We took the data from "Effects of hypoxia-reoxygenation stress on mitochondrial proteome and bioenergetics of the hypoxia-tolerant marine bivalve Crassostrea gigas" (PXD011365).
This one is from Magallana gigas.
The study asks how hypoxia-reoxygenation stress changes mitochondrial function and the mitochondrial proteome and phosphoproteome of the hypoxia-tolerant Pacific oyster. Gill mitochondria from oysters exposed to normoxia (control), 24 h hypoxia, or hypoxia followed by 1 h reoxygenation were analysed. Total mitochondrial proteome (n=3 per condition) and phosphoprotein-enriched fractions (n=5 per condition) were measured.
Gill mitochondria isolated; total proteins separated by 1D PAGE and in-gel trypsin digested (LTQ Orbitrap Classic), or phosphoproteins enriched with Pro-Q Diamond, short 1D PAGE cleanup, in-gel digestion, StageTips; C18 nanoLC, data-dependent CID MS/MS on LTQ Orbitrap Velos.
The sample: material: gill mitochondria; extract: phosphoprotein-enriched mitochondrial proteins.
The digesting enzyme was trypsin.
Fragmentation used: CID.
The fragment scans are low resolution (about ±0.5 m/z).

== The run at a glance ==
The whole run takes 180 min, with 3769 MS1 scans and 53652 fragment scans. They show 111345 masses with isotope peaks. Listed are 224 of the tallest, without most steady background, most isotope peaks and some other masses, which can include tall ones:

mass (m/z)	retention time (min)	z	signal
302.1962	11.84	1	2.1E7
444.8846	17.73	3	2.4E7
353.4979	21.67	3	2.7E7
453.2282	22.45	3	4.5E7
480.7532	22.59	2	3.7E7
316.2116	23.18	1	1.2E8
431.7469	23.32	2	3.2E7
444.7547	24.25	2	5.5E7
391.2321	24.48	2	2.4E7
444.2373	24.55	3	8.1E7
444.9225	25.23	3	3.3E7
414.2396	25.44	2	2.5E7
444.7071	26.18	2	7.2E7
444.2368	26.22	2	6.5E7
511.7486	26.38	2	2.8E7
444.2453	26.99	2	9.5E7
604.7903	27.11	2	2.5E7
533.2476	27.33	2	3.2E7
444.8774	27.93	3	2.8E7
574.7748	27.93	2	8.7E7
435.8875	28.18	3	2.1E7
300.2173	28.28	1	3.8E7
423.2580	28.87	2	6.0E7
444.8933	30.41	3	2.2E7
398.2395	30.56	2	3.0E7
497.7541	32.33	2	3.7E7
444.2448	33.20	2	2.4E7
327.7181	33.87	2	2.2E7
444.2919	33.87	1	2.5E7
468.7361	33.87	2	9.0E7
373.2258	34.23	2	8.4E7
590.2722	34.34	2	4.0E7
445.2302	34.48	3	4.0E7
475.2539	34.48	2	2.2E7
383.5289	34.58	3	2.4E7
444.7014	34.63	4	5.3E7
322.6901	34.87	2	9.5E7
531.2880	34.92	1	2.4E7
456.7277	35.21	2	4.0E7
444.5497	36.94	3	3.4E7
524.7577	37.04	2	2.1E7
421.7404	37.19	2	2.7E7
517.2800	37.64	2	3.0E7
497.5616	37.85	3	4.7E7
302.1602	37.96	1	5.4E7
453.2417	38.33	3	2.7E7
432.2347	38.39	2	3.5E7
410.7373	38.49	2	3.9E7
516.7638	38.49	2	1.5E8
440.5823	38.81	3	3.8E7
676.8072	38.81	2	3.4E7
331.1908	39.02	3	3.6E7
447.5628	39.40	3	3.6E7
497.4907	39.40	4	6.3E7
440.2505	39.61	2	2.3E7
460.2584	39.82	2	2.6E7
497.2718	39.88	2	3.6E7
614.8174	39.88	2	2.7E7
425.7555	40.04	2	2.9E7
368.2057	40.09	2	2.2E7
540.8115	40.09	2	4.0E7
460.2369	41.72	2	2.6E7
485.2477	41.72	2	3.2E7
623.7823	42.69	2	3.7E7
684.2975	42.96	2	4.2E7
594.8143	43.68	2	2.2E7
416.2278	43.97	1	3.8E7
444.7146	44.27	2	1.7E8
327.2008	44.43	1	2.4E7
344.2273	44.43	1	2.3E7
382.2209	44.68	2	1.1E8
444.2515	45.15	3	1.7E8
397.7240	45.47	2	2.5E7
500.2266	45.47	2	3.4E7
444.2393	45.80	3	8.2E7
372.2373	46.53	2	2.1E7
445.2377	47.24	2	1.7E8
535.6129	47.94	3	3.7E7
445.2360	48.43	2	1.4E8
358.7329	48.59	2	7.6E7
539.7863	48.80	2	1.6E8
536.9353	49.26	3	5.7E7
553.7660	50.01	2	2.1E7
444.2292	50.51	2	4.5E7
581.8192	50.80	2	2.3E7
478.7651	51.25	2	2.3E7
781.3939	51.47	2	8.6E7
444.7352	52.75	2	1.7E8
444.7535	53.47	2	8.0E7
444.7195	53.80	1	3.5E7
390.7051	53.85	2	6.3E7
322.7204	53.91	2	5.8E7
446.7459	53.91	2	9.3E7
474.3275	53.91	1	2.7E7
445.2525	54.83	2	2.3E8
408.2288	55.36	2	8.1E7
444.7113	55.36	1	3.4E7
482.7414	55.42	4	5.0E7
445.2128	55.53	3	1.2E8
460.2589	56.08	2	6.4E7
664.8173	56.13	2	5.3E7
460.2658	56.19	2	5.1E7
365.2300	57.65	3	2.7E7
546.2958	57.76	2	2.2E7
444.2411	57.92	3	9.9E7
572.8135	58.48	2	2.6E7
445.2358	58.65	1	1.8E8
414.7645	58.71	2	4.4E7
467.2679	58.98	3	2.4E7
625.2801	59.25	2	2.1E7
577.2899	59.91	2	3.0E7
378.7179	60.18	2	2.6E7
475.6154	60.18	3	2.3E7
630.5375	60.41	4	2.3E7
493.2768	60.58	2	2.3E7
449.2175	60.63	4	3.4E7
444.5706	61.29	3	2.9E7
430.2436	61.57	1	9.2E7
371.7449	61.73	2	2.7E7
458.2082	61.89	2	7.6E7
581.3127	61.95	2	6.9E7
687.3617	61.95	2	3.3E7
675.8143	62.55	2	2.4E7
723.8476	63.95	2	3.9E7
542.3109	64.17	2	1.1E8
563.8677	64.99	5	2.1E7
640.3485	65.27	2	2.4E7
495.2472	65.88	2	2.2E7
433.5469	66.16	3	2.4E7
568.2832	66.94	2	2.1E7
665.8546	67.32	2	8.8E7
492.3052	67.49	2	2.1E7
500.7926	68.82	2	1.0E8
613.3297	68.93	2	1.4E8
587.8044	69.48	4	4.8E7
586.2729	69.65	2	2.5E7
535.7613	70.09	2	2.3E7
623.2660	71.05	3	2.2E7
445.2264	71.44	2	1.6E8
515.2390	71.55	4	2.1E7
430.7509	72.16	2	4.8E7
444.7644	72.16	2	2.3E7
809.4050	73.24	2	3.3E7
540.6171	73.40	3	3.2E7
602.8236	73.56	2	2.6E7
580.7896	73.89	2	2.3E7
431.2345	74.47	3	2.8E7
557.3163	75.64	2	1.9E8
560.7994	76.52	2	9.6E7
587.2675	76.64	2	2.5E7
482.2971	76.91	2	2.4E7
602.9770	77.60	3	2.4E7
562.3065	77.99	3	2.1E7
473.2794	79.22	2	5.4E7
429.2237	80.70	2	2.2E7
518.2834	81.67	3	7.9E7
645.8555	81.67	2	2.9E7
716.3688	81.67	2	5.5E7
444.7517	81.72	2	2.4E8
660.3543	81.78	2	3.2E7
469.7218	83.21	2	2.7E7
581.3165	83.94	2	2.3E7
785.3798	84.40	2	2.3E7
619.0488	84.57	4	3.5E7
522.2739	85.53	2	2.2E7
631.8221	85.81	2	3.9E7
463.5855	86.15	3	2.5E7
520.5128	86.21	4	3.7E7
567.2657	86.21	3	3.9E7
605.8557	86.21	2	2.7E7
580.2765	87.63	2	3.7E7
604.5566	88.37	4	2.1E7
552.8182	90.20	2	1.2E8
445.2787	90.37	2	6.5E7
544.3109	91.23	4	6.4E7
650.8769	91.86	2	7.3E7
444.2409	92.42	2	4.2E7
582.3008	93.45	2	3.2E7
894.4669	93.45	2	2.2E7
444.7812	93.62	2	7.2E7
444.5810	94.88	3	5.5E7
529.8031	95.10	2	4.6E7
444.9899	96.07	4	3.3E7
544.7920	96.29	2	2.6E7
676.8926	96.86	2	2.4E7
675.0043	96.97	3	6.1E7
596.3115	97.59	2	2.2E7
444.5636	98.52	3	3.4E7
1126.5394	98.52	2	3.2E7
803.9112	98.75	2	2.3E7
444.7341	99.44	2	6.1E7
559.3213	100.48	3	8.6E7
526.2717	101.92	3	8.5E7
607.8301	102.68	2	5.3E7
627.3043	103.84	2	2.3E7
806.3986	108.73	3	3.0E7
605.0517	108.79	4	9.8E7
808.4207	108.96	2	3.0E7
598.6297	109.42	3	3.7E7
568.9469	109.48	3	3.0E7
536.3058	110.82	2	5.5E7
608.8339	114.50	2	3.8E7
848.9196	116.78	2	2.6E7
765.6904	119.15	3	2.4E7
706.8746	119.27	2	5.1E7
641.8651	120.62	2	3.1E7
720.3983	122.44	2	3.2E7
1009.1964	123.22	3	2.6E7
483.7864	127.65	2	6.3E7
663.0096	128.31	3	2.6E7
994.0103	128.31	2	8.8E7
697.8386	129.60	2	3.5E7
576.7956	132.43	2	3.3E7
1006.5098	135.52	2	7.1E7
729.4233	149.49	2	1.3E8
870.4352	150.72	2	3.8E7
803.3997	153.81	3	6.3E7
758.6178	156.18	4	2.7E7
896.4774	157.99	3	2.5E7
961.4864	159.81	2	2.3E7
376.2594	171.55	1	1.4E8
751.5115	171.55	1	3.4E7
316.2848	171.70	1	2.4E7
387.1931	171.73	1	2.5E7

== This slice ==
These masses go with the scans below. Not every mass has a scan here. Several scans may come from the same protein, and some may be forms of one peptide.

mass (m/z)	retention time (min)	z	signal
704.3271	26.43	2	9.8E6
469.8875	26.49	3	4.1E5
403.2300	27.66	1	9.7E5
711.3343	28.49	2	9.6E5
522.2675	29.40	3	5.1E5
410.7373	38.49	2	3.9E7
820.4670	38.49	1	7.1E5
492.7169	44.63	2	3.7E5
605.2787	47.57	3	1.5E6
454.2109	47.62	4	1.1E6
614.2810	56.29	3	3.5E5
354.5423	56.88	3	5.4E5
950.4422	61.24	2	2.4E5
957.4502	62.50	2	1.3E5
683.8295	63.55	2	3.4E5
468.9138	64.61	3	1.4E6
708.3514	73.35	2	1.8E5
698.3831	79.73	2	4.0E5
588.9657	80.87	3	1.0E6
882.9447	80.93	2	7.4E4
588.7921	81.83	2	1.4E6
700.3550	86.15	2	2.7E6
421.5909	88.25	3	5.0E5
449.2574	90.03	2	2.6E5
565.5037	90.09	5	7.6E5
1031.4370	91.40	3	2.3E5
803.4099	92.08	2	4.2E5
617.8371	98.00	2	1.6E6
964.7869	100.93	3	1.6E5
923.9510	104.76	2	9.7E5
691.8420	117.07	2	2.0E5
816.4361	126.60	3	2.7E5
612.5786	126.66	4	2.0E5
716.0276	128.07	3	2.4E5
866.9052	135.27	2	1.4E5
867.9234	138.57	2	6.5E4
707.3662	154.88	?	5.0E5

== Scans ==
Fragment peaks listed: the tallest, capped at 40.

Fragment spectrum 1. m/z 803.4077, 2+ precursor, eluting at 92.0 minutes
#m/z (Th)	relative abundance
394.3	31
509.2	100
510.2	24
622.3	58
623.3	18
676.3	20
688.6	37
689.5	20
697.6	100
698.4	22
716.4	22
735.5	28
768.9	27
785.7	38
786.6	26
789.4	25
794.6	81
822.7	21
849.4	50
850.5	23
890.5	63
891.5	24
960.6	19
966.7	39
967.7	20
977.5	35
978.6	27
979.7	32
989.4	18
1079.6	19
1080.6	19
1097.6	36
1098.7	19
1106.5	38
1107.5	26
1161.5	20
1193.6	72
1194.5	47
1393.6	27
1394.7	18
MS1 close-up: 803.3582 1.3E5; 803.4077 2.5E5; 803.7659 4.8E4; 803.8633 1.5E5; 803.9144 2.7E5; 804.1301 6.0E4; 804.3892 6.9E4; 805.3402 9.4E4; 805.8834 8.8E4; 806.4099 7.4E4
Putative peptide: LVSLSEQNLLDC[+57.0215]SK
Confidence in the match: 99%
Close rivals: none close
From: Cathepsin L (A0A8W8LAT2, Magallana gigas)
Peak annotations: 509.2 y4, 697.6 y12^2+, 794.6 precursor-H2O^2+, 1193.6 y10, 622.3 y5, 849.4 y7, 1194.5 y10 isotope, 1106.5 y9, 1097.6 b10, 977.5 y8, 394.3 y3, 735.5 y6, 978.6 y8 isotope, 1393.6 y12, 1107.5 y9 isotope, 510.2 y4 isotope, 850.5 y7 isotope, 1080.6 b10-NH3, 1079.6 b10-H2O, 1098.7 b10 isotope, 623.3 y5 isotope, 1394.7 y12 isotope

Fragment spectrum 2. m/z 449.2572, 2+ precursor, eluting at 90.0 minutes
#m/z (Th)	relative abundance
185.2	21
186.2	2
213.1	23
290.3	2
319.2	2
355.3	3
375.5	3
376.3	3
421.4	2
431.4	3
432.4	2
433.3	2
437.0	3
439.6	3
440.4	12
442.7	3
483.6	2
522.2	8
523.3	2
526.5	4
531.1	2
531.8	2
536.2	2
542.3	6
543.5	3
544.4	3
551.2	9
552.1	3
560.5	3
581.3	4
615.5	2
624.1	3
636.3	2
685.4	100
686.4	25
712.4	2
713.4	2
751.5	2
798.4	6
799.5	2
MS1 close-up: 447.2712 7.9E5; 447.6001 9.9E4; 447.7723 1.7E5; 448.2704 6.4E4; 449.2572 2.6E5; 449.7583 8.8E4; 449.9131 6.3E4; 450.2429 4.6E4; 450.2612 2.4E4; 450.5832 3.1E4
Putative peptide: VLYFLDK
Confidence in the match: 99%
Close rivals: none close
From: Uncharacterized protein (A0A8W8J8B7, Magallana gigas)
Peak annotations: 685.4 y5, 686.4 y5 isotope, 213.1 b2, 185.2 a2, 440.4 precursor-H2O^2+, 522.2 y4, 798.4 y6, 376.3 b3, 523.3 b4, 636.3 b5, 799.5 y6 isotope

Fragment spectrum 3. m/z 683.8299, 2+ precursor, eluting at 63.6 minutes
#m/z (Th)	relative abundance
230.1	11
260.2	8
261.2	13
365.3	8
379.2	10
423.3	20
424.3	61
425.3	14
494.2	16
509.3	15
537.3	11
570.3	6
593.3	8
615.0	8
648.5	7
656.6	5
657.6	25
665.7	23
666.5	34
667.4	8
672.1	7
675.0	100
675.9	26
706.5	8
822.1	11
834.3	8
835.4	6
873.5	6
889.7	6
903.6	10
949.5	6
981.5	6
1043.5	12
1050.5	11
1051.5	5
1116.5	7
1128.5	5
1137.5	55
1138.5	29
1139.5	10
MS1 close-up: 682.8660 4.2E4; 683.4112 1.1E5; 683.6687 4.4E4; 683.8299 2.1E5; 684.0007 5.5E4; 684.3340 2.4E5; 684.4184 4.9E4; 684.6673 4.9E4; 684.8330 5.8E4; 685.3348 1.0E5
Putative peptide: TQSTDQLVESMK
Confidence in the match: 99%
Close rivals: none close
From: Alternative oxidase (AOX, D2SP10, Magallana gigas)
Peak annotations: 675.0 precursor-H2O^2+, 1137.5 y10, 1138.5 y10 isotope, 494.2 y4, 230.1 b2, 1050.5 y9, 365.3 y3, 834.3 y7, 593.3 y5, 706.5 y6, 873.5 b8, 949.5 y8, 1051.5 y9 isotope

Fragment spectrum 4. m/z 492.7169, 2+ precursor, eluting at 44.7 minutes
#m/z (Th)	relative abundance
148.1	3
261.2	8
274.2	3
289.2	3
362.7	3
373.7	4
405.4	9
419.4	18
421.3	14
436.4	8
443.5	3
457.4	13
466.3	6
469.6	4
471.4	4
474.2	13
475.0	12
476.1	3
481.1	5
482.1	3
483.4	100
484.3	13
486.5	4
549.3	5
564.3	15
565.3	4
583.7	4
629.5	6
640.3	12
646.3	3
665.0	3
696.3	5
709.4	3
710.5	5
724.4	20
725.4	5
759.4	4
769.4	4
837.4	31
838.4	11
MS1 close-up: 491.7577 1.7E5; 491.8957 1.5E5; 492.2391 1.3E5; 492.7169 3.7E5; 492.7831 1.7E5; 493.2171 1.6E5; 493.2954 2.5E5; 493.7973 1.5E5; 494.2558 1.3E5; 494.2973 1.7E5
Putative peptide: KC[+57.0215]FGAC[+57.0215]LE
Confidence in the match: 75%
Close rivals: none close
From: Vesicle transport protein (A0A8W8J5R6, Magallana gigas), if the peptide is right
Peak annotations: 483.4 precursor-H2O^2+, 837.4 b7, 724.4 b6, 419.4 b7^2+ or b3-NH3, 564.3 b5, 421.3 y3, 474.2 y4-H2O, 261.2 y2 or a2, 436.4 b3, 725.4 b6 isotope, 549.3 y5, 565.3 b5 isotope, 289.2 b2, 148.1 y1

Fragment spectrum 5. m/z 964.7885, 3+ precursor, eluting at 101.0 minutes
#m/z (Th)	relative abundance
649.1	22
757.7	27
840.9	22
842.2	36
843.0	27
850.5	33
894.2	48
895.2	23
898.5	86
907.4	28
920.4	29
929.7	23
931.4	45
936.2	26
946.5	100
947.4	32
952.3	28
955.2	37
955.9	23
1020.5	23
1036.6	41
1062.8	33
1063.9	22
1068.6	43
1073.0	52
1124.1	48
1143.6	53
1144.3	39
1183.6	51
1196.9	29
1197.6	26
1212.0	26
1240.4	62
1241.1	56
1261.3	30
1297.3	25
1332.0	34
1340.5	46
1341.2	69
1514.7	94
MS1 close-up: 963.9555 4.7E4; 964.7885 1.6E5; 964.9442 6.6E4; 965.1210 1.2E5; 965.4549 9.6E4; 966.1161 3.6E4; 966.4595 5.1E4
Putative peptide: LVSLSEQNLLDC[+57.0215]SKENMGC[+57.0215]N[+0.9840]GGLPQK
Confidence in the match: 80%
Close rivals: none close
From: Cathepsin L (A0A8W8LAT2, Magallana gigas), if the peptide is right
Peak annotations: 898.5 y16^2+, 1240.4 y22^2+, 894.2 y24^3+, 1340.5 y24^2+, 931.4 y9, 1068.6 y19^2+, 955.2 y17^2+, 1261.3 b23^2+, 1196.9 y21^2+, 907.4 b16-H2O^2+ or b16-NH3^2+, 757.7 b7, 1297.3 y23^2+, 840.9 y15^2+

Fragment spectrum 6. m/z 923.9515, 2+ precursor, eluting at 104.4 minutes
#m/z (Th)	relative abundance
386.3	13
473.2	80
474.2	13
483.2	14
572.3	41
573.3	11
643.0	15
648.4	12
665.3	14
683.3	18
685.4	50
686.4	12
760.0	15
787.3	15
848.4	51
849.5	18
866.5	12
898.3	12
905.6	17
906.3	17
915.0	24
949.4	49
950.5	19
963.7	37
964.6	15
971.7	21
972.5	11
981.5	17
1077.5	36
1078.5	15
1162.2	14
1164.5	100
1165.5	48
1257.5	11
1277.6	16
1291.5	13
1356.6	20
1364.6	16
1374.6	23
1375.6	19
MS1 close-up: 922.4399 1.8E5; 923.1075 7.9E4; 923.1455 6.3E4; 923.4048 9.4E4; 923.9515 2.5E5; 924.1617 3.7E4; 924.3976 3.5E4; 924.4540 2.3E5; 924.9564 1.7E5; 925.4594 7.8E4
Putative peptide: FYGDSLSQTYLVSGGPR
Confidence in the match: 99%
Close rivals: none close
From: Integrin alpha second immunoglobulin-like domain-containing protein (A0A8W8M8W7, Magallana gigas)
Peak annotations: 1164.5 y11, 473.2 y5, 848.4 y8, 685.4 y7, 949.4 y9, 1165.5 y11 isotope, 572.3 y6, 1077.5 y10, 915.0 precursor-H2O^2+, 1374.6 b12, 1356.6 b12-H2O, 1375.6 b12 isotope, 950.5 y9 isotope, 849.5 y8 isotope, 683.3 b6, 981.5 b9-H2O, 1364.6 y13, 1277.6 y12, 1078.5 y10 isotope, 665.3 b6-H2O, 483.2 b4, 386.3 y4, 474.2 y5 isotope, 686.4 y7 isotope, 898.3 b8, 1257.5 b11-H2O, 573.3 y6 isotope

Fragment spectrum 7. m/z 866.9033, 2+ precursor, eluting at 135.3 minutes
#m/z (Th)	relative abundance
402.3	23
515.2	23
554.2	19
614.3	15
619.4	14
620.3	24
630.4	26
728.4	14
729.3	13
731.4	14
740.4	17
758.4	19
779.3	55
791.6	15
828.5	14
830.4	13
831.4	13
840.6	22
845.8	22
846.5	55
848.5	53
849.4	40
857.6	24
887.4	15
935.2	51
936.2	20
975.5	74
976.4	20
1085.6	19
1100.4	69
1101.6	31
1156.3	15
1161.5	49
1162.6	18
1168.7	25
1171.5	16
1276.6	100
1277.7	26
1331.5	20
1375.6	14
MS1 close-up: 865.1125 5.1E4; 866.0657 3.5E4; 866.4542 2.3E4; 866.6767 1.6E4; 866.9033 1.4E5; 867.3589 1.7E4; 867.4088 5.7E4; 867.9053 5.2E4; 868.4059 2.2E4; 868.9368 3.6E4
Putative peptide: EDLVDWEDTDILNR
Confidence in the match: 99%
Close rivals: none close
From: Uncharacterized protein (A0A8W8J8B7, Magallana gigas)
Peak annotations: 1276.6 y10, 975.5 y8, 846.5 y7, 1161.5 y9, 630.4 y5, 1277.7 y10 isotope, 402.3 y3, 515.2 y4, 976.4 y8 isotope, 1331.5 b11, 1085.6 b9-H2O, 554.2 b5-H2O, 758.4 b6, 1162.6 y9 isotope, 740.4 b6-H2O, 887.4 b7, 731.4 y6, 1375.6 y11

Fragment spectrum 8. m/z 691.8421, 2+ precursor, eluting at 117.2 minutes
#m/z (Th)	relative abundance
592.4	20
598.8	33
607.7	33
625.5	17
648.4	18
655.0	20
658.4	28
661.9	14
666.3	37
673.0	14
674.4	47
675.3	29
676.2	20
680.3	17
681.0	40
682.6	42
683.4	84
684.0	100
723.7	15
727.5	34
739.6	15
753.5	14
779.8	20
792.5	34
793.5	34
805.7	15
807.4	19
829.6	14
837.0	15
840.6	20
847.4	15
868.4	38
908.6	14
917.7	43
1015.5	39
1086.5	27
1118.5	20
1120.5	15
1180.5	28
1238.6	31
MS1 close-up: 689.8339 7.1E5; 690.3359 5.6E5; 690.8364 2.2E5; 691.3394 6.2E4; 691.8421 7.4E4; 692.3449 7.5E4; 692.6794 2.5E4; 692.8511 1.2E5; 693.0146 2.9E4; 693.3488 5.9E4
Putative peptide: [-17.0265]-QGQMYGYALAIGK
Confidence in the match: 90%
Close rivals: none close
From: Integrin alpha second immunoglobulin-like domain-containing protein (A0A8W8M8W7, Magallana gigas)
Peak annotations: 682.6 precursor-H2O^2+, 792.5 y8, 607.7 y11^2+, 1086.5 y10, 648.4 b6

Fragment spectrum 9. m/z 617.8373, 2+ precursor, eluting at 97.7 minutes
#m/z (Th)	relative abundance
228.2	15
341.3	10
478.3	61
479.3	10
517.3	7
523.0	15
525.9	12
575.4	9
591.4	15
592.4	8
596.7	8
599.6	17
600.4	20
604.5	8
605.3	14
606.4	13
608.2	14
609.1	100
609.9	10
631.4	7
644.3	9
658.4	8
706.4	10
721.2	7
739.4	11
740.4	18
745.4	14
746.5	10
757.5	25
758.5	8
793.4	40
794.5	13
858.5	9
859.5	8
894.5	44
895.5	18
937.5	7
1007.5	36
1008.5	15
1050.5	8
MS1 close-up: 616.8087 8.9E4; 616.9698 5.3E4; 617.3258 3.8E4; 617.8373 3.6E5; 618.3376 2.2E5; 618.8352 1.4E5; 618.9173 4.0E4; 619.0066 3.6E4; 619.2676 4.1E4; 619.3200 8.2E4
Putative peptide: INLTSDIPFSK
Confidence in the match: 99%
Close rivals: none close
From: Large ribosomal subunit protein eL22 (A0A8W8JVI9, Magallana gigas)
Peak annotations: 609.1 precursor-H2O^2+, 478.3 y4, 894.5 y8, 793.4 y7, 1007.5 y9, 757.5 b7, 740.4 b7-NH3, 895.5 y8 isotope, 228.2 b2, 591.4 y5, 1008.5 y9 isotope, 794.5 y7 isotope, 739.4 b7-H2O, 341.3 b3, 479.3 y4 isotope, 706.4 y6, 644.3 b6, 758.5 b7 isotope, 592.4 y5 isotope

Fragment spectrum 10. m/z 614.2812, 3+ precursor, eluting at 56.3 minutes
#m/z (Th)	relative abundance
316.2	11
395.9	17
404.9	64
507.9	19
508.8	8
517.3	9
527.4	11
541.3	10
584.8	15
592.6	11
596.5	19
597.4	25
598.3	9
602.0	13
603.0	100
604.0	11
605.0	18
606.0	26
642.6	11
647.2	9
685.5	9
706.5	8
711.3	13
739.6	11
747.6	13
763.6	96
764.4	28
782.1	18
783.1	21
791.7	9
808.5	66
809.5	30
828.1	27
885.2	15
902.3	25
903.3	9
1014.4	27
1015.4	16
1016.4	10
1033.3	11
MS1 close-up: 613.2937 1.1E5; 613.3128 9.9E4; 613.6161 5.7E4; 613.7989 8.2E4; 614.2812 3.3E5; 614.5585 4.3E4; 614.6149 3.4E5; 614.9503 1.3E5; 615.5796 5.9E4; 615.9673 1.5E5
Putative peptide: WENQDDNMPGTVVAHK
Confidence in the match: 99%
Close rivals: none close
From: E3 ubiquitin-protein ligase MIB2 (CGI_10020677, K1RW92, Magallana gigas)
Peak annotations: 763.6 y14^2+, 808.5 y8, 404.9 y8^2+, 809.5 y8 isotope, 828.1 y15^2+, 902.3 b7, 584.8 y11^2+, 885.2 b7-NH3, 711.3 y7, 642.6 y12^2+, 1033.3 b8, 527.4 y10^2+, 316.2 b2, 685.5 b12-H2O^2+, 903.3 b7 isotope, 517.3 b8^2+, 706.5 y13^2+

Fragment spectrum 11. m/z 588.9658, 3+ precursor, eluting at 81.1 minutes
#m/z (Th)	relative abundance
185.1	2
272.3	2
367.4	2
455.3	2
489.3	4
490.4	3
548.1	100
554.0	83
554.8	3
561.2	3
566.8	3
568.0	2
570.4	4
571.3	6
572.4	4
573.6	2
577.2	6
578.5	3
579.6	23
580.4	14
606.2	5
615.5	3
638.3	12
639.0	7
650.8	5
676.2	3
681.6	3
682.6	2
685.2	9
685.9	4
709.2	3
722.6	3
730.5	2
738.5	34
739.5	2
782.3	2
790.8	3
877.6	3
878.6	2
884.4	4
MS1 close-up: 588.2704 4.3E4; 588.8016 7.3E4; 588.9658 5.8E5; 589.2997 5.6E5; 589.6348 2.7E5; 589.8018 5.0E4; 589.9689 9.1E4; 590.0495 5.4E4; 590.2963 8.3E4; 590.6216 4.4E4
Putative peptide: TVTVSEADIDQATLSSK
Confidence in the match: 90%
Close rivals: none close
From: VWFD domain-containing protein (A0A8W8NV44, Magallana gigas)
Peak annotations: no assignments

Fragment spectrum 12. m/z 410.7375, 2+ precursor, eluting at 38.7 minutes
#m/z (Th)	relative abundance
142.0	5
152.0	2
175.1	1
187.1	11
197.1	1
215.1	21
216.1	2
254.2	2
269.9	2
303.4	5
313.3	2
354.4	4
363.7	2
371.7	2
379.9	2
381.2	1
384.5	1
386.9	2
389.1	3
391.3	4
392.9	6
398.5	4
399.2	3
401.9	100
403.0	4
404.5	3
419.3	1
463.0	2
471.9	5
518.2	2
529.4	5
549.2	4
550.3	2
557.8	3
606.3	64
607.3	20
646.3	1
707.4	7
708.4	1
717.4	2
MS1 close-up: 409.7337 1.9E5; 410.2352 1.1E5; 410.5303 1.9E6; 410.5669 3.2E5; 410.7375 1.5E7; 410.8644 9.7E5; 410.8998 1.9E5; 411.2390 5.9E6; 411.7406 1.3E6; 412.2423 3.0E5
Putative peptide: LTGFVQR
Confidence in the match: 99%
Close rivals: none close
From: Uncharacterized protein (A0A8W8KNR0, Magallana gigas)
Peak annotations: 401.9 precursor-H2O^2+, 606.3 y5, 215.1 b2, 607.3 y5 isotope, 187.1 a2, 707.4 y6, 391.3 a4, 518.2 b5, 254.2 b3-H2O, 175.1 y1, 708.4 y6 isotope, 646.3 b6

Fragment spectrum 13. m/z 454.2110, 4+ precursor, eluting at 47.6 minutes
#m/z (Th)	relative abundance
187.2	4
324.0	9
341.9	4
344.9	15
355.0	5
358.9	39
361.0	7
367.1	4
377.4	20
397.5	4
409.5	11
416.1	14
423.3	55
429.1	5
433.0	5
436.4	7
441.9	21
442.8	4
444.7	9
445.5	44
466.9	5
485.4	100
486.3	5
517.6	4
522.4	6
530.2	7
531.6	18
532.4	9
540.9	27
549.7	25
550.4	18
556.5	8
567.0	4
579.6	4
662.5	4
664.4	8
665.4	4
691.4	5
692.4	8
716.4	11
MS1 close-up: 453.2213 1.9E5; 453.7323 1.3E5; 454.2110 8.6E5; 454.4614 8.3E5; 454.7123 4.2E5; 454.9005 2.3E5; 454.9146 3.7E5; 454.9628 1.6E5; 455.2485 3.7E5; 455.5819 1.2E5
Putative peptide: THAYGWESEAAVEHAR
Confidence in the match: 90%
Close rivals: none close
From: cysteine desulfurase (CGI_10010415, K1QKG9, Magallana gigas)
Peak annotations: 485.4 y9^2+, 423.3 b7^2+, 358.9 b6^2+, 540.9 y10-H2O^2+, 549.7 y10^2+, 441.9 y8^2+, 377.4 y7^2+, 531.6 b9^2+, 716.4 b6 or b13^2+, 324.0 y9^3+, 664.4 y6-H2O, 530.2 b5, 466.9 b8^2+, 341.9 y6^2+

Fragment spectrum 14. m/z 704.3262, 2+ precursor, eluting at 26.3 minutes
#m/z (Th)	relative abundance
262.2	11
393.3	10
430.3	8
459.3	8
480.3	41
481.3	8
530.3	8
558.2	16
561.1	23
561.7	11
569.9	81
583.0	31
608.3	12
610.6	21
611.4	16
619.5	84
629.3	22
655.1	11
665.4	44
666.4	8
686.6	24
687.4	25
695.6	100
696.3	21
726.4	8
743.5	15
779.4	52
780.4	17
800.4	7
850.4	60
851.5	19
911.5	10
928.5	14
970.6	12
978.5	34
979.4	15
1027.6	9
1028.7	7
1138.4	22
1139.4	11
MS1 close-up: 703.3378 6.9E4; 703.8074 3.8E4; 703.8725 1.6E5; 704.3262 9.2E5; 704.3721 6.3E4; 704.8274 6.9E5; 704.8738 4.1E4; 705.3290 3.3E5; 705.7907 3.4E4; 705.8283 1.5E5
Putative peptide: VAVC[+57.0215]QANGQSMSR
Confidence in the match: 99%
Close rivals: none close
From: Uncharacterized protein (A0A8W8KNR0, Magallana gigas)
Peak annotations: 695.6 precursor-H2O^2+, 619.5 y11^2+, 569.9 y10^2+, 850.4 y8, 779.4 y7, 665.4 y6, 480.3 y4, 978.5 y9, 1138.4 y10, 629.3 b6, 851.5 y8 isotope, 780.4 y7 isotope, 558.2 b5, 743.5 b7, 979.4 y9 isotope, 928.5 b9, 608.3 y5, 1139.4 y10 isotope, 262.2 y2, 655.1 y12^2+, 393.3 y3, 911.5 b9-NH3, 726.4 b7-NH3, 666.4 y6 isotope, 530.3 a5, 481.3 y4 isotope, 430.3 b4, 800.4 b8

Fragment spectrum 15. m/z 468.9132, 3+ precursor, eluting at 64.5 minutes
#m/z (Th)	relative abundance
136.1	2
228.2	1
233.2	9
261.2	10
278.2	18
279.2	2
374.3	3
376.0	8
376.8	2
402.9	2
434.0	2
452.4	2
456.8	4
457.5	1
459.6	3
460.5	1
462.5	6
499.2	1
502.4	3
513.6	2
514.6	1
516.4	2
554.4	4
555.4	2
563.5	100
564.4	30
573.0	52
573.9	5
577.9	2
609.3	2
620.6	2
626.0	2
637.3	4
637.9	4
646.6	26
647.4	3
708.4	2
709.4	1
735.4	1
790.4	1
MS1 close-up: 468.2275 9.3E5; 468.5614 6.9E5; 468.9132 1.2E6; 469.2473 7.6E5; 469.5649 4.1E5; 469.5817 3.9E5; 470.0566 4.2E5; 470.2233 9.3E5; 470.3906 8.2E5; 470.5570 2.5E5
Putative peptide: IFFHTDAAQAVGK
Confidence in the match: 98%
Close rivals: none close
From: cysteine desulfurase (CGI_10010415, K1QKG9, Magallana gigas)
Peak annotations: 573.0 y11^2+, 646.6 y12^2+ or b5, 261.2 b2, 233.2 a2, 502.4 y5, 374.3 y4

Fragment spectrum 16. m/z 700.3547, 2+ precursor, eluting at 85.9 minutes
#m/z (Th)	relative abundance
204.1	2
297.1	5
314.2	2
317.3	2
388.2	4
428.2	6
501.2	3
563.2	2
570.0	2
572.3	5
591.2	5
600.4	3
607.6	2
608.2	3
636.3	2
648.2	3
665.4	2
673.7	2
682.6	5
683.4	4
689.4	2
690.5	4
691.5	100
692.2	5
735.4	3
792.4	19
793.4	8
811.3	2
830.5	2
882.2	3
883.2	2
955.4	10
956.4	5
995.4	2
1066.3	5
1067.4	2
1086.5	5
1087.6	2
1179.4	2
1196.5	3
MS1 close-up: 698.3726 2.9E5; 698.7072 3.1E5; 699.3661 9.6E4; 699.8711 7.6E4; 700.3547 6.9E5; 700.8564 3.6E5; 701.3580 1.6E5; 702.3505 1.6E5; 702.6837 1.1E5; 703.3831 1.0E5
Putative peptide: QGQMYGYALAIGK
Confidence in the match: 99%
Close rivals: none close
From: Integrin alpha second immunoglobulin-like domain-containing protein (A0A8W8M8W7, Magallana gigas)
Peak annotations: 691.5 precursor-H2O^2+, 792.4 y8, 955.4 y9, 793.4 y8 isotope, 428.2 b4-NH3, 1086.5 y10, 297.1 b3-NH3, 956.4 y9 isotope, 572.3 y6, 591.2 b5-NH3, 1066.3 b10-NH3, 388.2 y4, 735.4 y7, 648.2 b6-NH3, 1196.5 b11, 501.2 y5, 608.2 b5, 1087.6 y10 isotope, 811.3 b7-NH3, 995.4 b9-NH3, 317.3 y3, 204.1 y2, 1067.4 b10-NH3 isotope

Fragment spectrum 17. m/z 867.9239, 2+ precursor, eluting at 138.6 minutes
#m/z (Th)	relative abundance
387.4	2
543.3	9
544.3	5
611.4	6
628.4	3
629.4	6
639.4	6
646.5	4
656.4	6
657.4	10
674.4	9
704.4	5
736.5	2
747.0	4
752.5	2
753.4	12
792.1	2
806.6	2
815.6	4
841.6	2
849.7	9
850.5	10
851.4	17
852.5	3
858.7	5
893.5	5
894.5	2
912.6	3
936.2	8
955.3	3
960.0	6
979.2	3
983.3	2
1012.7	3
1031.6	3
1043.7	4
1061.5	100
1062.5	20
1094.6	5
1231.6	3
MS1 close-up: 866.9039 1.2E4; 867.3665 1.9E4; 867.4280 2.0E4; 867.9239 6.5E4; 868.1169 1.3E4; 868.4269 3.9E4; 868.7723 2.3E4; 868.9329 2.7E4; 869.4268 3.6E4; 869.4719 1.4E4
Putative peptide: ELFNGIPIFDQN[+0.9840]GNR
Confidence in the match: 65%
Close rivals: ELFNGIPIFDQNGN[+0.9840]R (confidence 10%); ELFNGIPIFDQ[+0.9840]NGNR (confidence 5%)
Too few site-determining ions to place the modification firmly.
From: Sidoreflexin (A0A8W8IXI8, Magallana gigas)
Peak annotations (first sequence): 1061.5 y9, 1062.5 y9 isotope, 851.4 y7, 753.4 b7-H2O, 657.4 b6-NH3, 674.4 b6, 543.3 b5-H2O, 656.4 b6-H2O, 704.4 y6, 747.0 y13^2+, 646.5 a6, 1231.6 y11, 1031.6 b9, 852.5 y7 isotope

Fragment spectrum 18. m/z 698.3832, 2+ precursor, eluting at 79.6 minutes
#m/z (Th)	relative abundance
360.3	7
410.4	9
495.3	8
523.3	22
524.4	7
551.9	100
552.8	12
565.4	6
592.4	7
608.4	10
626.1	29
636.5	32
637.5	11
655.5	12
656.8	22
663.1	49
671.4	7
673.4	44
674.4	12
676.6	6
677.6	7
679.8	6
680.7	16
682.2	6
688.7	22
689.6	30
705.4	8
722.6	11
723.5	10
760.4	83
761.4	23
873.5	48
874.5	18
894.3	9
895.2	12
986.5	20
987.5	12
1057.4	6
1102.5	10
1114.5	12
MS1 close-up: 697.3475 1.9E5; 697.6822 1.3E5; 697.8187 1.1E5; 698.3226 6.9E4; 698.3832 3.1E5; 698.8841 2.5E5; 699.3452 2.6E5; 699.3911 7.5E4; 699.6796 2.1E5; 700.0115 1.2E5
Putative peptide: APIGALLSPTDGQR
Confidence in the match: 99%
Close rivals: none close
From: Uncharacterized protein (A0A8W8J8B7, Magallana gigas)
Peak annotations: 760.4 y7, 663.1 y13^2+, 873.5 y8, 673.4 y6, 636.5 b7, 689.6 precursor-H2O^2+, 761.4 y7 isotope, 523.3 b6, 986.5 y9, 874.5 y8 isotope, 674.4 y6 isotope, 1114.5 y11, 987.5 y9 isotope, 637.5 b7 isotope, 608.4 a7, 495.3 a6, 705.4 b8-H2O, 360.3 y3, 524.4 b6 isotope, 1057.4 y10

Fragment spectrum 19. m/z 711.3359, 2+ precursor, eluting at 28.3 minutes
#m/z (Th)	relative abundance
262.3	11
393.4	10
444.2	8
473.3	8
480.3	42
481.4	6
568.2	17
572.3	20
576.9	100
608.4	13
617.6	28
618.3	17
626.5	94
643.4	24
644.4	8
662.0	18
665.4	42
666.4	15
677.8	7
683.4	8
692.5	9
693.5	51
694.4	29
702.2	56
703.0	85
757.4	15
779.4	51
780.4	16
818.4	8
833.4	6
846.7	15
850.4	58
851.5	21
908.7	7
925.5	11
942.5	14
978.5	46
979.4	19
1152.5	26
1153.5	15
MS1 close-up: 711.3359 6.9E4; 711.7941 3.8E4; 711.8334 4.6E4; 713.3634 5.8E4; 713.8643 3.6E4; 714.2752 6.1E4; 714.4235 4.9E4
Compared with scan 14, this peptide measures about 14.02 Da heavier. Shared peaks include that scan's y2, y3, y4, y5, y6, y7, y8 and y9. Shifted by that mass: scan 14's b4 to 444.2, b5 to 572.3, b6 to 643.4, b7 to 757.4, b9 to 942.5.
Putative peptide: VAVC[+71.0371]QANGQSMSR
Confidence in the match: 90%
Close rivals: none close
From: Uncharacterized protein (A0A8W8KNR0, Magallana gigas)
Peak annotations: 576.9 y10^2+, 626.5 y11^2+, 850.4 y8, 702.2 precursor-H2O^2+, 779.4 y7, 978.5 y9, 480.3 y4, 665.4 y6, 1152.5 y10, 643.4 b6, 851.5 y8 isotope, 572.3 b5, 979.4 y9 isotope, 662.0 y12^2+, 780.4 y7 isotope, 1153.5 y10 isotope, 757.4 b7, 666.4 y6 isotope, 942.5 b9, 608.4 y5, 262.3 y2, 925.5 b9-NH3, 393.4 y3, 444.2 b4, 644.4 b6 isotope, 481.4 y4 isotope, 833.4 y8-NH3

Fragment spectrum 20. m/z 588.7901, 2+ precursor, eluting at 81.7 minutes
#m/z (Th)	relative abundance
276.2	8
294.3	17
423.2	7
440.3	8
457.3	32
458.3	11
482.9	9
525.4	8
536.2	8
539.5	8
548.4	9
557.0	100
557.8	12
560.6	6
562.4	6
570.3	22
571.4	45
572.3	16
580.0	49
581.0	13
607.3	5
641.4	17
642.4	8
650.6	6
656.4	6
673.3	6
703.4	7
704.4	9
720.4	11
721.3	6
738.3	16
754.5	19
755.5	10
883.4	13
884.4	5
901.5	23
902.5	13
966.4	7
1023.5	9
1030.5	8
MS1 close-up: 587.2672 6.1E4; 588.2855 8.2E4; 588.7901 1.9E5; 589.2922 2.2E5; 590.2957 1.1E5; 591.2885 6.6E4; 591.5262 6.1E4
Putative peptide: M[+15.9949]QM[+15.9949]LALYFK
Confidence in the match: 99%
Close rivals: none close
From: Uncharacterized protein (A0A8W8KNR0, Magallana gigas)
Peak annotations: 580.0 precursor-H2O^2+, 457.3 y3, 901.5 y7, 570.3 y4, 754.5 y6, 294.3 y2, 641.4 y5, 883.4 b7, 902.5 y7 isotope, 720.4 b6, 458.3 y3 isotope, 755.5 y6 isotope, 440.3 y3-NH3, 276.2 b2 or y2-H2O, 536.2 b4, 642.4 y5 isotope, 1030.5 b8, 423.2 b3, 703.4 b6-NH3, 721.3 b6 isotope, 607.3 b5

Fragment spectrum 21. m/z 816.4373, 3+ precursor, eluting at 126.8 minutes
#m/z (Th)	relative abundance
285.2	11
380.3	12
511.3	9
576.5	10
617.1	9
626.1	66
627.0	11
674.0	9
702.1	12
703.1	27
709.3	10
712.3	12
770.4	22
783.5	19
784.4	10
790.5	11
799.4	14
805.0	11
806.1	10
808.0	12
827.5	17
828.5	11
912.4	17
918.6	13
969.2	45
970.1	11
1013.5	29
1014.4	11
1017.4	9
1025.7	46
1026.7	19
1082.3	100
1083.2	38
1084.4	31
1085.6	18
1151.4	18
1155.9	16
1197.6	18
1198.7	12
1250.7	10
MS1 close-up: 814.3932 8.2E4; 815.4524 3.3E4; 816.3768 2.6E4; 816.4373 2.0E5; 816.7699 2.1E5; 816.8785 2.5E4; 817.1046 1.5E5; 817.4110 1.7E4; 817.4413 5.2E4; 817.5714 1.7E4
Putative peptide: HFLITTNPLNVLATEAELDHAK
Confidence in the match: 99%
Close rivals: none close
From: Sidoreflexin (A0A8W8IXI8, Magallana gigas)
Peak annotations: 1082.3 y20^2+, 626.1 b11^2+, 1025.7 y19^2+, 969.2 y18^2+, 1013.5 y9, 783.5 y7, 1197.6 y11, 827.5 b7, 912.4 y8, 1155.9 y21^2+, 799.4 a7, 918.6 y17^2+, 712.3 y6, 1198.7 y11 isotope, 380.3 b3-H2O, 1014.4 y9 isotope, 285.2 b2, 828.5 b7 isotope, 576.5 b10^2+, 784.4 y7 isotope, 1250.7 b11, 511.3 b4

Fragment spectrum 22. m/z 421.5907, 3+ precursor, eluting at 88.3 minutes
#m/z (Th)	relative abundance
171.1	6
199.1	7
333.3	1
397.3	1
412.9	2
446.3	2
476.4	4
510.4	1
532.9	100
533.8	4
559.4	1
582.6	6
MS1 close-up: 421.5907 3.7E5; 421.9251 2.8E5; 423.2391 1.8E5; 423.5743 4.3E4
Putative peptide: VVLDQIGILHR
Confidence in the match: 90%
Close rivals: none close
From: Uncharacterized protein (A0A8W8J8B7, Magallana gigas)
Peak annotations: 532.9 y9^2+, 199.1 b2, 582.6 y10^2+, 171.1 a2

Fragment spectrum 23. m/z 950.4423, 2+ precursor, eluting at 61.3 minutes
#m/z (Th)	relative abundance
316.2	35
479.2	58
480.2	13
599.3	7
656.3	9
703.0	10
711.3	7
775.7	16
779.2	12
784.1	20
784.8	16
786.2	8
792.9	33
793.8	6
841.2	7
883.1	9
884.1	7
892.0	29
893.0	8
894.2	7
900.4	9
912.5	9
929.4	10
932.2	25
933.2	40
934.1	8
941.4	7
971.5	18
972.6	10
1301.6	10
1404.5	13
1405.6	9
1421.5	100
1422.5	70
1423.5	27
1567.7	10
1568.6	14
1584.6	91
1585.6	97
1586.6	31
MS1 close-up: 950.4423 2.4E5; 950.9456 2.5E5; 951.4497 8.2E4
Putative peptide: NQNNQC[+57.0215]GIANHAVYPTV
Confidence in the match: 99%
Close rivals: none close
From: Cathepsin L (A0A8W8LAT2, Magallana gigas)
Peak annotations: 1421.5 b13, 1585.6 b14 isotope, 1584.6 b14, 1422.5 b13 isotope, 479.2 y4, 316.2 y3, 792.9 b14^2+, 892.0 b16^2+, 971.5 y9, 480.2 y4 isotope, 1404.5 b13-NH3, 929.4 b8, 1567.7 b14-NH3, 972.6 y9 isotope, 1301.6 y12, 1405.6 b13-NH3 isotope, 900.4 y8, 786.2 y7, 599.3 b5, 711.3 b13^2+, 841.2 b15^2+, 941.4 precursor-H2O^2+

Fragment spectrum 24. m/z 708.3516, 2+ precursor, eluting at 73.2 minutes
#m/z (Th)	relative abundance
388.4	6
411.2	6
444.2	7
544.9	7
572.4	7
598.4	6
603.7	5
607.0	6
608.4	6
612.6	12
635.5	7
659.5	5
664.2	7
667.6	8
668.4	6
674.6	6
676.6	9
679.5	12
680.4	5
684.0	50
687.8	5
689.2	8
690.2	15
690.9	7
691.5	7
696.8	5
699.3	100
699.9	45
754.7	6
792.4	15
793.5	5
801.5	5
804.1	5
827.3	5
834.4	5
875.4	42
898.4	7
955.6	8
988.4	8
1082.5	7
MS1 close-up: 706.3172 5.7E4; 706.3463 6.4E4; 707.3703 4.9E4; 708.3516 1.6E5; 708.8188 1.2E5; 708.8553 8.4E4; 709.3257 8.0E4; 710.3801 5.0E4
Relative to scan 16, the neutral mass is about 15.99 Da heavier. The peaks in common include scan 16's y4, y6, y8 and y9.
Putative peptide: QGQM[+15.9949]YGYALAIGK
Confidence in the match: 90%
Close rivals: none close
From: Integrin alpha second immunoglobulin-like domain-containing protein (A0A8W8M8W7, Magallana gigas)
Peak annotations: 699.3 precursor-H2O^2+, 792.4 y8, 955.6 y9, 444.2 b4-NH3, 572.4 y6, 1082.5 b10-NH3, 898.4 b8-NH3, 664.2 b6-NH3, 388.4 y4, 793.5 y8 isotope, 827.3 b7-NH3

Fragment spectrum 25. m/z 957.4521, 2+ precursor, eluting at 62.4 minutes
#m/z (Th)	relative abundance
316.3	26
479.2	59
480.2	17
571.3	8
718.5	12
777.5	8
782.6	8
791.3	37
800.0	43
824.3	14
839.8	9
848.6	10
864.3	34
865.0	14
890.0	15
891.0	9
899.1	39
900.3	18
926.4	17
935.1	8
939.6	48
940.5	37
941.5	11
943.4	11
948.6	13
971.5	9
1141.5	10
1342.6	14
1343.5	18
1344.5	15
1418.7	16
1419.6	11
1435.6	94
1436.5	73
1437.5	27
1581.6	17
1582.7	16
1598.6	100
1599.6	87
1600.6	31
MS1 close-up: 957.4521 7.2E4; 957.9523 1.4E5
Putative peptide: unidentified

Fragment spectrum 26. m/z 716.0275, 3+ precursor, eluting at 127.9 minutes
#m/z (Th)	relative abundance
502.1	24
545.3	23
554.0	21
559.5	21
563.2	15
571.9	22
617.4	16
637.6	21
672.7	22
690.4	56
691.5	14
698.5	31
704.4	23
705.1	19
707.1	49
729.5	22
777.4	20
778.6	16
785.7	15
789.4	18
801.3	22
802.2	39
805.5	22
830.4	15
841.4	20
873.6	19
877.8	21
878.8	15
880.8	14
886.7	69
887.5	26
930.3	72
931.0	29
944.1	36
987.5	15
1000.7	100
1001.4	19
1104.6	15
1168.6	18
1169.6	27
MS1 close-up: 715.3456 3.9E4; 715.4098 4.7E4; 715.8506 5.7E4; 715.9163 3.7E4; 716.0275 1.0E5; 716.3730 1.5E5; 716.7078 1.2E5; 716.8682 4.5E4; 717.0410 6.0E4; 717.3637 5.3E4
Putative peptide: LREMSPLWEMAQEGIDIK
Confidence in the match: 90%
Close rivals: none close
From: cysteine desulfurase (CGI_10010415, K1QKG9, Magallana gigas)
Peak annotations: 1000.7 b17^2+, 886.7 b15^2+, 802.2 y7, 944.1 b16^2+, 545.3 y5, 801.3 b13^2+, 571.9 b9^2+, 637.6 b10^2+, 873.6 y8, 617.4 b5

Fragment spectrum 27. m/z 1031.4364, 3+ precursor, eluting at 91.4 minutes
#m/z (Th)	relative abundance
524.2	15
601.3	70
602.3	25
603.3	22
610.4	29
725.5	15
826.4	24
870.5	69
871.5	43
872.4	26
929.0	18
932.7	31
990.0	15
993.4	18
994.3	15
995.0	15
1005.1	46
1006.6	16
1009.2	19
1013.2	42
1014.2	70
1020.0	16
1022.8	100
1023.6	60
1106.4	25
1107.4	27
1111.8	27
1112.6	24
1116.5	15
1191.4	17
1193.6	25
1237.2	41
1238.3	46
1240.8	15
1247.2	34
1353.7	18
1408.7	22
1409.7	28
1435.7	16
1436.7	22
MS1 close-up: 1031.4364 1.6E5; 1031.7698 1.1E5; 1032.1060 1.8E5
Putative peptide: FSGEMPNEDVMDDPNSQEAQPTAPPMEK selected as M+1
Confidence in the match: 50%
Close rivals: none close
From: Protein SSUH2-like protein (A0A8W8LMS5, Magallana gigas), if the peptide is right
Peak annotations: 601.3 y5, 870.5 y8 or y16^2+, 1237.2 b23-H2O^2+, 1111.8 b20^2+, 602.3 y5 isotope, 1106.4 b10, 1408.7 b26^2+, 993.4 y18^2+, 524.2 a5

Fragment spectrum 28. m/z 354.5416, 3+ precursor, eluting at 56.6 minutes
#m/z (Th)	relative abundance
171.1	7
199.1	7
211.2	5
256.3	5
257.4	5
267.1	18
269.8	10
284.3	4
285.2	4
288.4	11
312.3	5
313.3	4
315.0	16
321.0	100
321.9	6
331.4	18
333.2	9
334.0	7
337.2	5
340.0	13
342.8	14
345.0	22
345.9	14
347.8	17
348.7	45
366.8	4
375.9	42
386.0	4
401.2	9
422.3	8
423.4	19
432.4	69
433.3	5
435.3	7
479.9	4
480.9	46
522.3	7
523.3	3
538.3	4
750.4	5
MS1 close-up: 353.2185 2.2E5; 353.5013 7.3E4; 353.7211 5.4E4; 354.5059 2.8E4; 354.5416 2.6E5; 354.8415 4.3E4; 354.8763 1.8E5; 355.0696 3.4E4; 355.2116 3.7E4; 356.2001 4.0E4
Putative peptide: TPLPDHLIR
Confidence in the match: 99%
Close rivals: none close
From: Protein SSUH2-like protein (A0A8W8LMS5, Magallana gigas)
Peak annotations: 321.0 y8^3+, 432.4 y7^2+, 480.9 y8^2+, 348.7 precursor-H2O^3+, 375.9 y6^2+, 423.4 y7-H2O^2+, 331.4 b6^2+, 288.4 y2 or y7^3+, 269.8 y4^2+, 401.2 y3, 199.1 b2, 171.1 a2, 312.3 b3, 750.4 y6, 284.3 a3, 538.3 y4

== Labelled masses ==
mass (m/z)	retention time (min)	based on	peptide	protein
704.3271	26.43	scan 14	VAVC[+57.0215]QANGQSMSR	Uncharacterized protein (A0A8W8KNR0)
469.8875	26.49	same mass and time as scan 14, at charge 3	VAVC[+57.0215]QANGQSMSR	Uncharacterized protein (A0A8W8KNR0)
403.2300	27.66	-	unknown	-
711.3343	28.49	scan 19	VAVC[+71.0371]QANGQSMSR	Uncharacterized protein (A0A8W8KNR0)
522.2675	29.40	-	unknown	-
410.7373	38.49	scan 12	LTGFVQR	Uncharacterized protein (A0A8W8KNR0)
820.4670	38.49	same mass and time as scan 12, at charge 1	LTGFVQR	Uncharacterized protein (A0A8W8KNR0)
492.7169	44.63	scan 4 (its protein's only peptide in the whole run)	KC[+57.0215]FGAC[+57.0215]LE (uncertain)	Vesicle transport protein (A0A8W8J5R6), if the peptide is right (rests on one peptide)
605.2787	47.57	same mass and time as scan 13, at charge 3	THAYGWESEAAVEHAR	cysteine desulfurase (K1QKG9)
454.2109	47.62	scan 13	THAYGWESEAAVEHAR	cysteine desulfurase (K1QKG9)
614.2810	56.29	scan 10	WENQDDNMPGTVVAHK	E3 ubiquitin-protein ligase MIB2 (K1RW92)
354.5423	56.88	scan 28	TPLPDHLIR	Protein SSUH2-like protein (A0A8W8LMS5)
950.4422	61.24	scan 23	NQNNQC[+57.0215]GIANHAVYPTV	Cathepsin L (A0A8W8LAT2)
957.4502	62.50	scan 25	unknown	-
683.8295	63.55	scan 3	TQSTDQLVESMK	AOX
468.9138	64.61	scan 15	IFFHTDAAQAVGK	cysteine desulfurase (K1QKG9)
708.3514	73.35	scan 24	QGQM[+15.9949]YGYALAIGK	Integrin alpha second immunoglobulin-like domain-containing protein (A0A8W8M8W7)
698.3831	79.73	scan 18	APIGALLSPTDGQR	Uncharacterized protein (A0A8W8J8B7)
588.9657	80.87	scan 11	TVTVSEADIDQATLSSK	VWFD domain-containing protein (A0A8W8NV44)
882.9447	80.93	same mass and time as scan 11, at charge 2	TVTVSEADIDQATLSSK	VWFD domain-containing protein (A0A8W8NV44)
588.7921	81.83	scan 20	M[+15.9949]QM[+15.9949]LALYFK	Uncharacterized protein (A0A8W8KNR0)
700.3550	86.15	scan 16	QGQMYGYALAIGK	Integrin alpha second immunoglobulin-like domain-containing protein (A0A8W8M8W7)
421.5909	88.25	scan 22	VVLDQIGILHR	Uncharacterized protein (A0A8W8J8B7)
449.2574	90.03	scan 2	VLYFLDK	Uncharacterized protein (A0A8W8J8B7)
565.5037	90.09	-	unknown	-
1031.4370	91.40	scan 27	FSGEMPNEDVMDDPNSQEAQPTAPPMEK selected as M+1 (uncertain)	Protein SSUH2-like protein (A0A8W8LMS5), if the peptide is right
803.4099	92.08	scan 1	LVSLSEQNLLDC[+57.0215]SK	Cathepsin L (A0A8W8LAT2)
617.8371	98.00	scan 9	INLTSDIPFSK	Large ribosomal subunit protein eL22 (A0A8W8JVI9)
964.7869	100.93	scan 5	LVSLSEQNLLDC[+57.0215]SKENMGC[+57.0215]N[+0.9840]GGLPQK (uncertain)	Cathepsin L (A0A8W8LAT2), if the peptide is right
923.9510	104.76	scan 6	FYGDSLSQTYLVSGGPR	Integrin alpha second immunoglobulin-like domain-containing protein (A0A8W8M8W7)
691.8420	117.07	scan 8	[-17.0265]-QGQMYGYALAIGK	Integrin alpha second immunoglobulin-like domain-containing protein (A0A8W8M8W7)
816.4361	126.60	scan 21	HFLITTNPLNVLATEAELDHAK	Sidoreflexin (A0A8W8IXI8)
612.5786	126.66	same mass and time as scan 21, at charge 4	HFLITTNPLNVLATEAELDHAK	Sidoreflexin (A0A8W8IXI8)
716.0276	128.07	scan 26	LREMSPLWEMAQEGIDIK	cysteine desulfurase (K1QKG9)
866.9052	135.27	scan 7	EDLVDWEDTDILNR	Uncharacterized protein (A0A8W8J8B7)
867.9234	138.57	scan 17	ELFNGIPIFDQN[+0.9840]GNR (site uncertain)	Sidoreflexin (A0A8W8IXI8)
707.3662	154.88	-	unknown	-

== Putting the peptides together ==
- Scans 1 and 23: 2 peptides of Cathepsin L (A0A8W8LAT2, Magallana gigas). These scans cover residues 158-171 and 312-328 of its 328 residues. Scan 5 may belong here too.
- Scans 2, 7, 18 and 22: 4 peptides of Uncharacterized protein (A0A8W8J8B7, Magallana gigas). These scans cover residues 56-69, 208-221, 252-258 and 266-276 of its 317 residues.
- Scans 6, 8, 16 and 24: 2 peptides of Integrin alpha second immunoglobulin-like domain-containing protein (A0A8W8M8W7, Magallana gigas). These scans cover residues 230-259 of its 1121 residues.
- Scans 12, 14, 19 and 20: 3 peptides of Uncharacterized protein (A0A8W8KNR0, Magallana gigas). These scans cover residues 5-11 and 31-52 of its 146 residues.
- Scans 13, 15 and 26: 3 peptides of cysteine desulfurase (CGI_10010415, K1QKG9, Magallana gigas). These scans cover residues 102-117, 237-249 and 443-460 of its 467 residues.
- Scans 17 and 21: 2 peptides of Sidoreflexin (A0A8W8IXI8, Magallana gigas). These scans cover residues 48-69 and 221-235 of its 343 residues.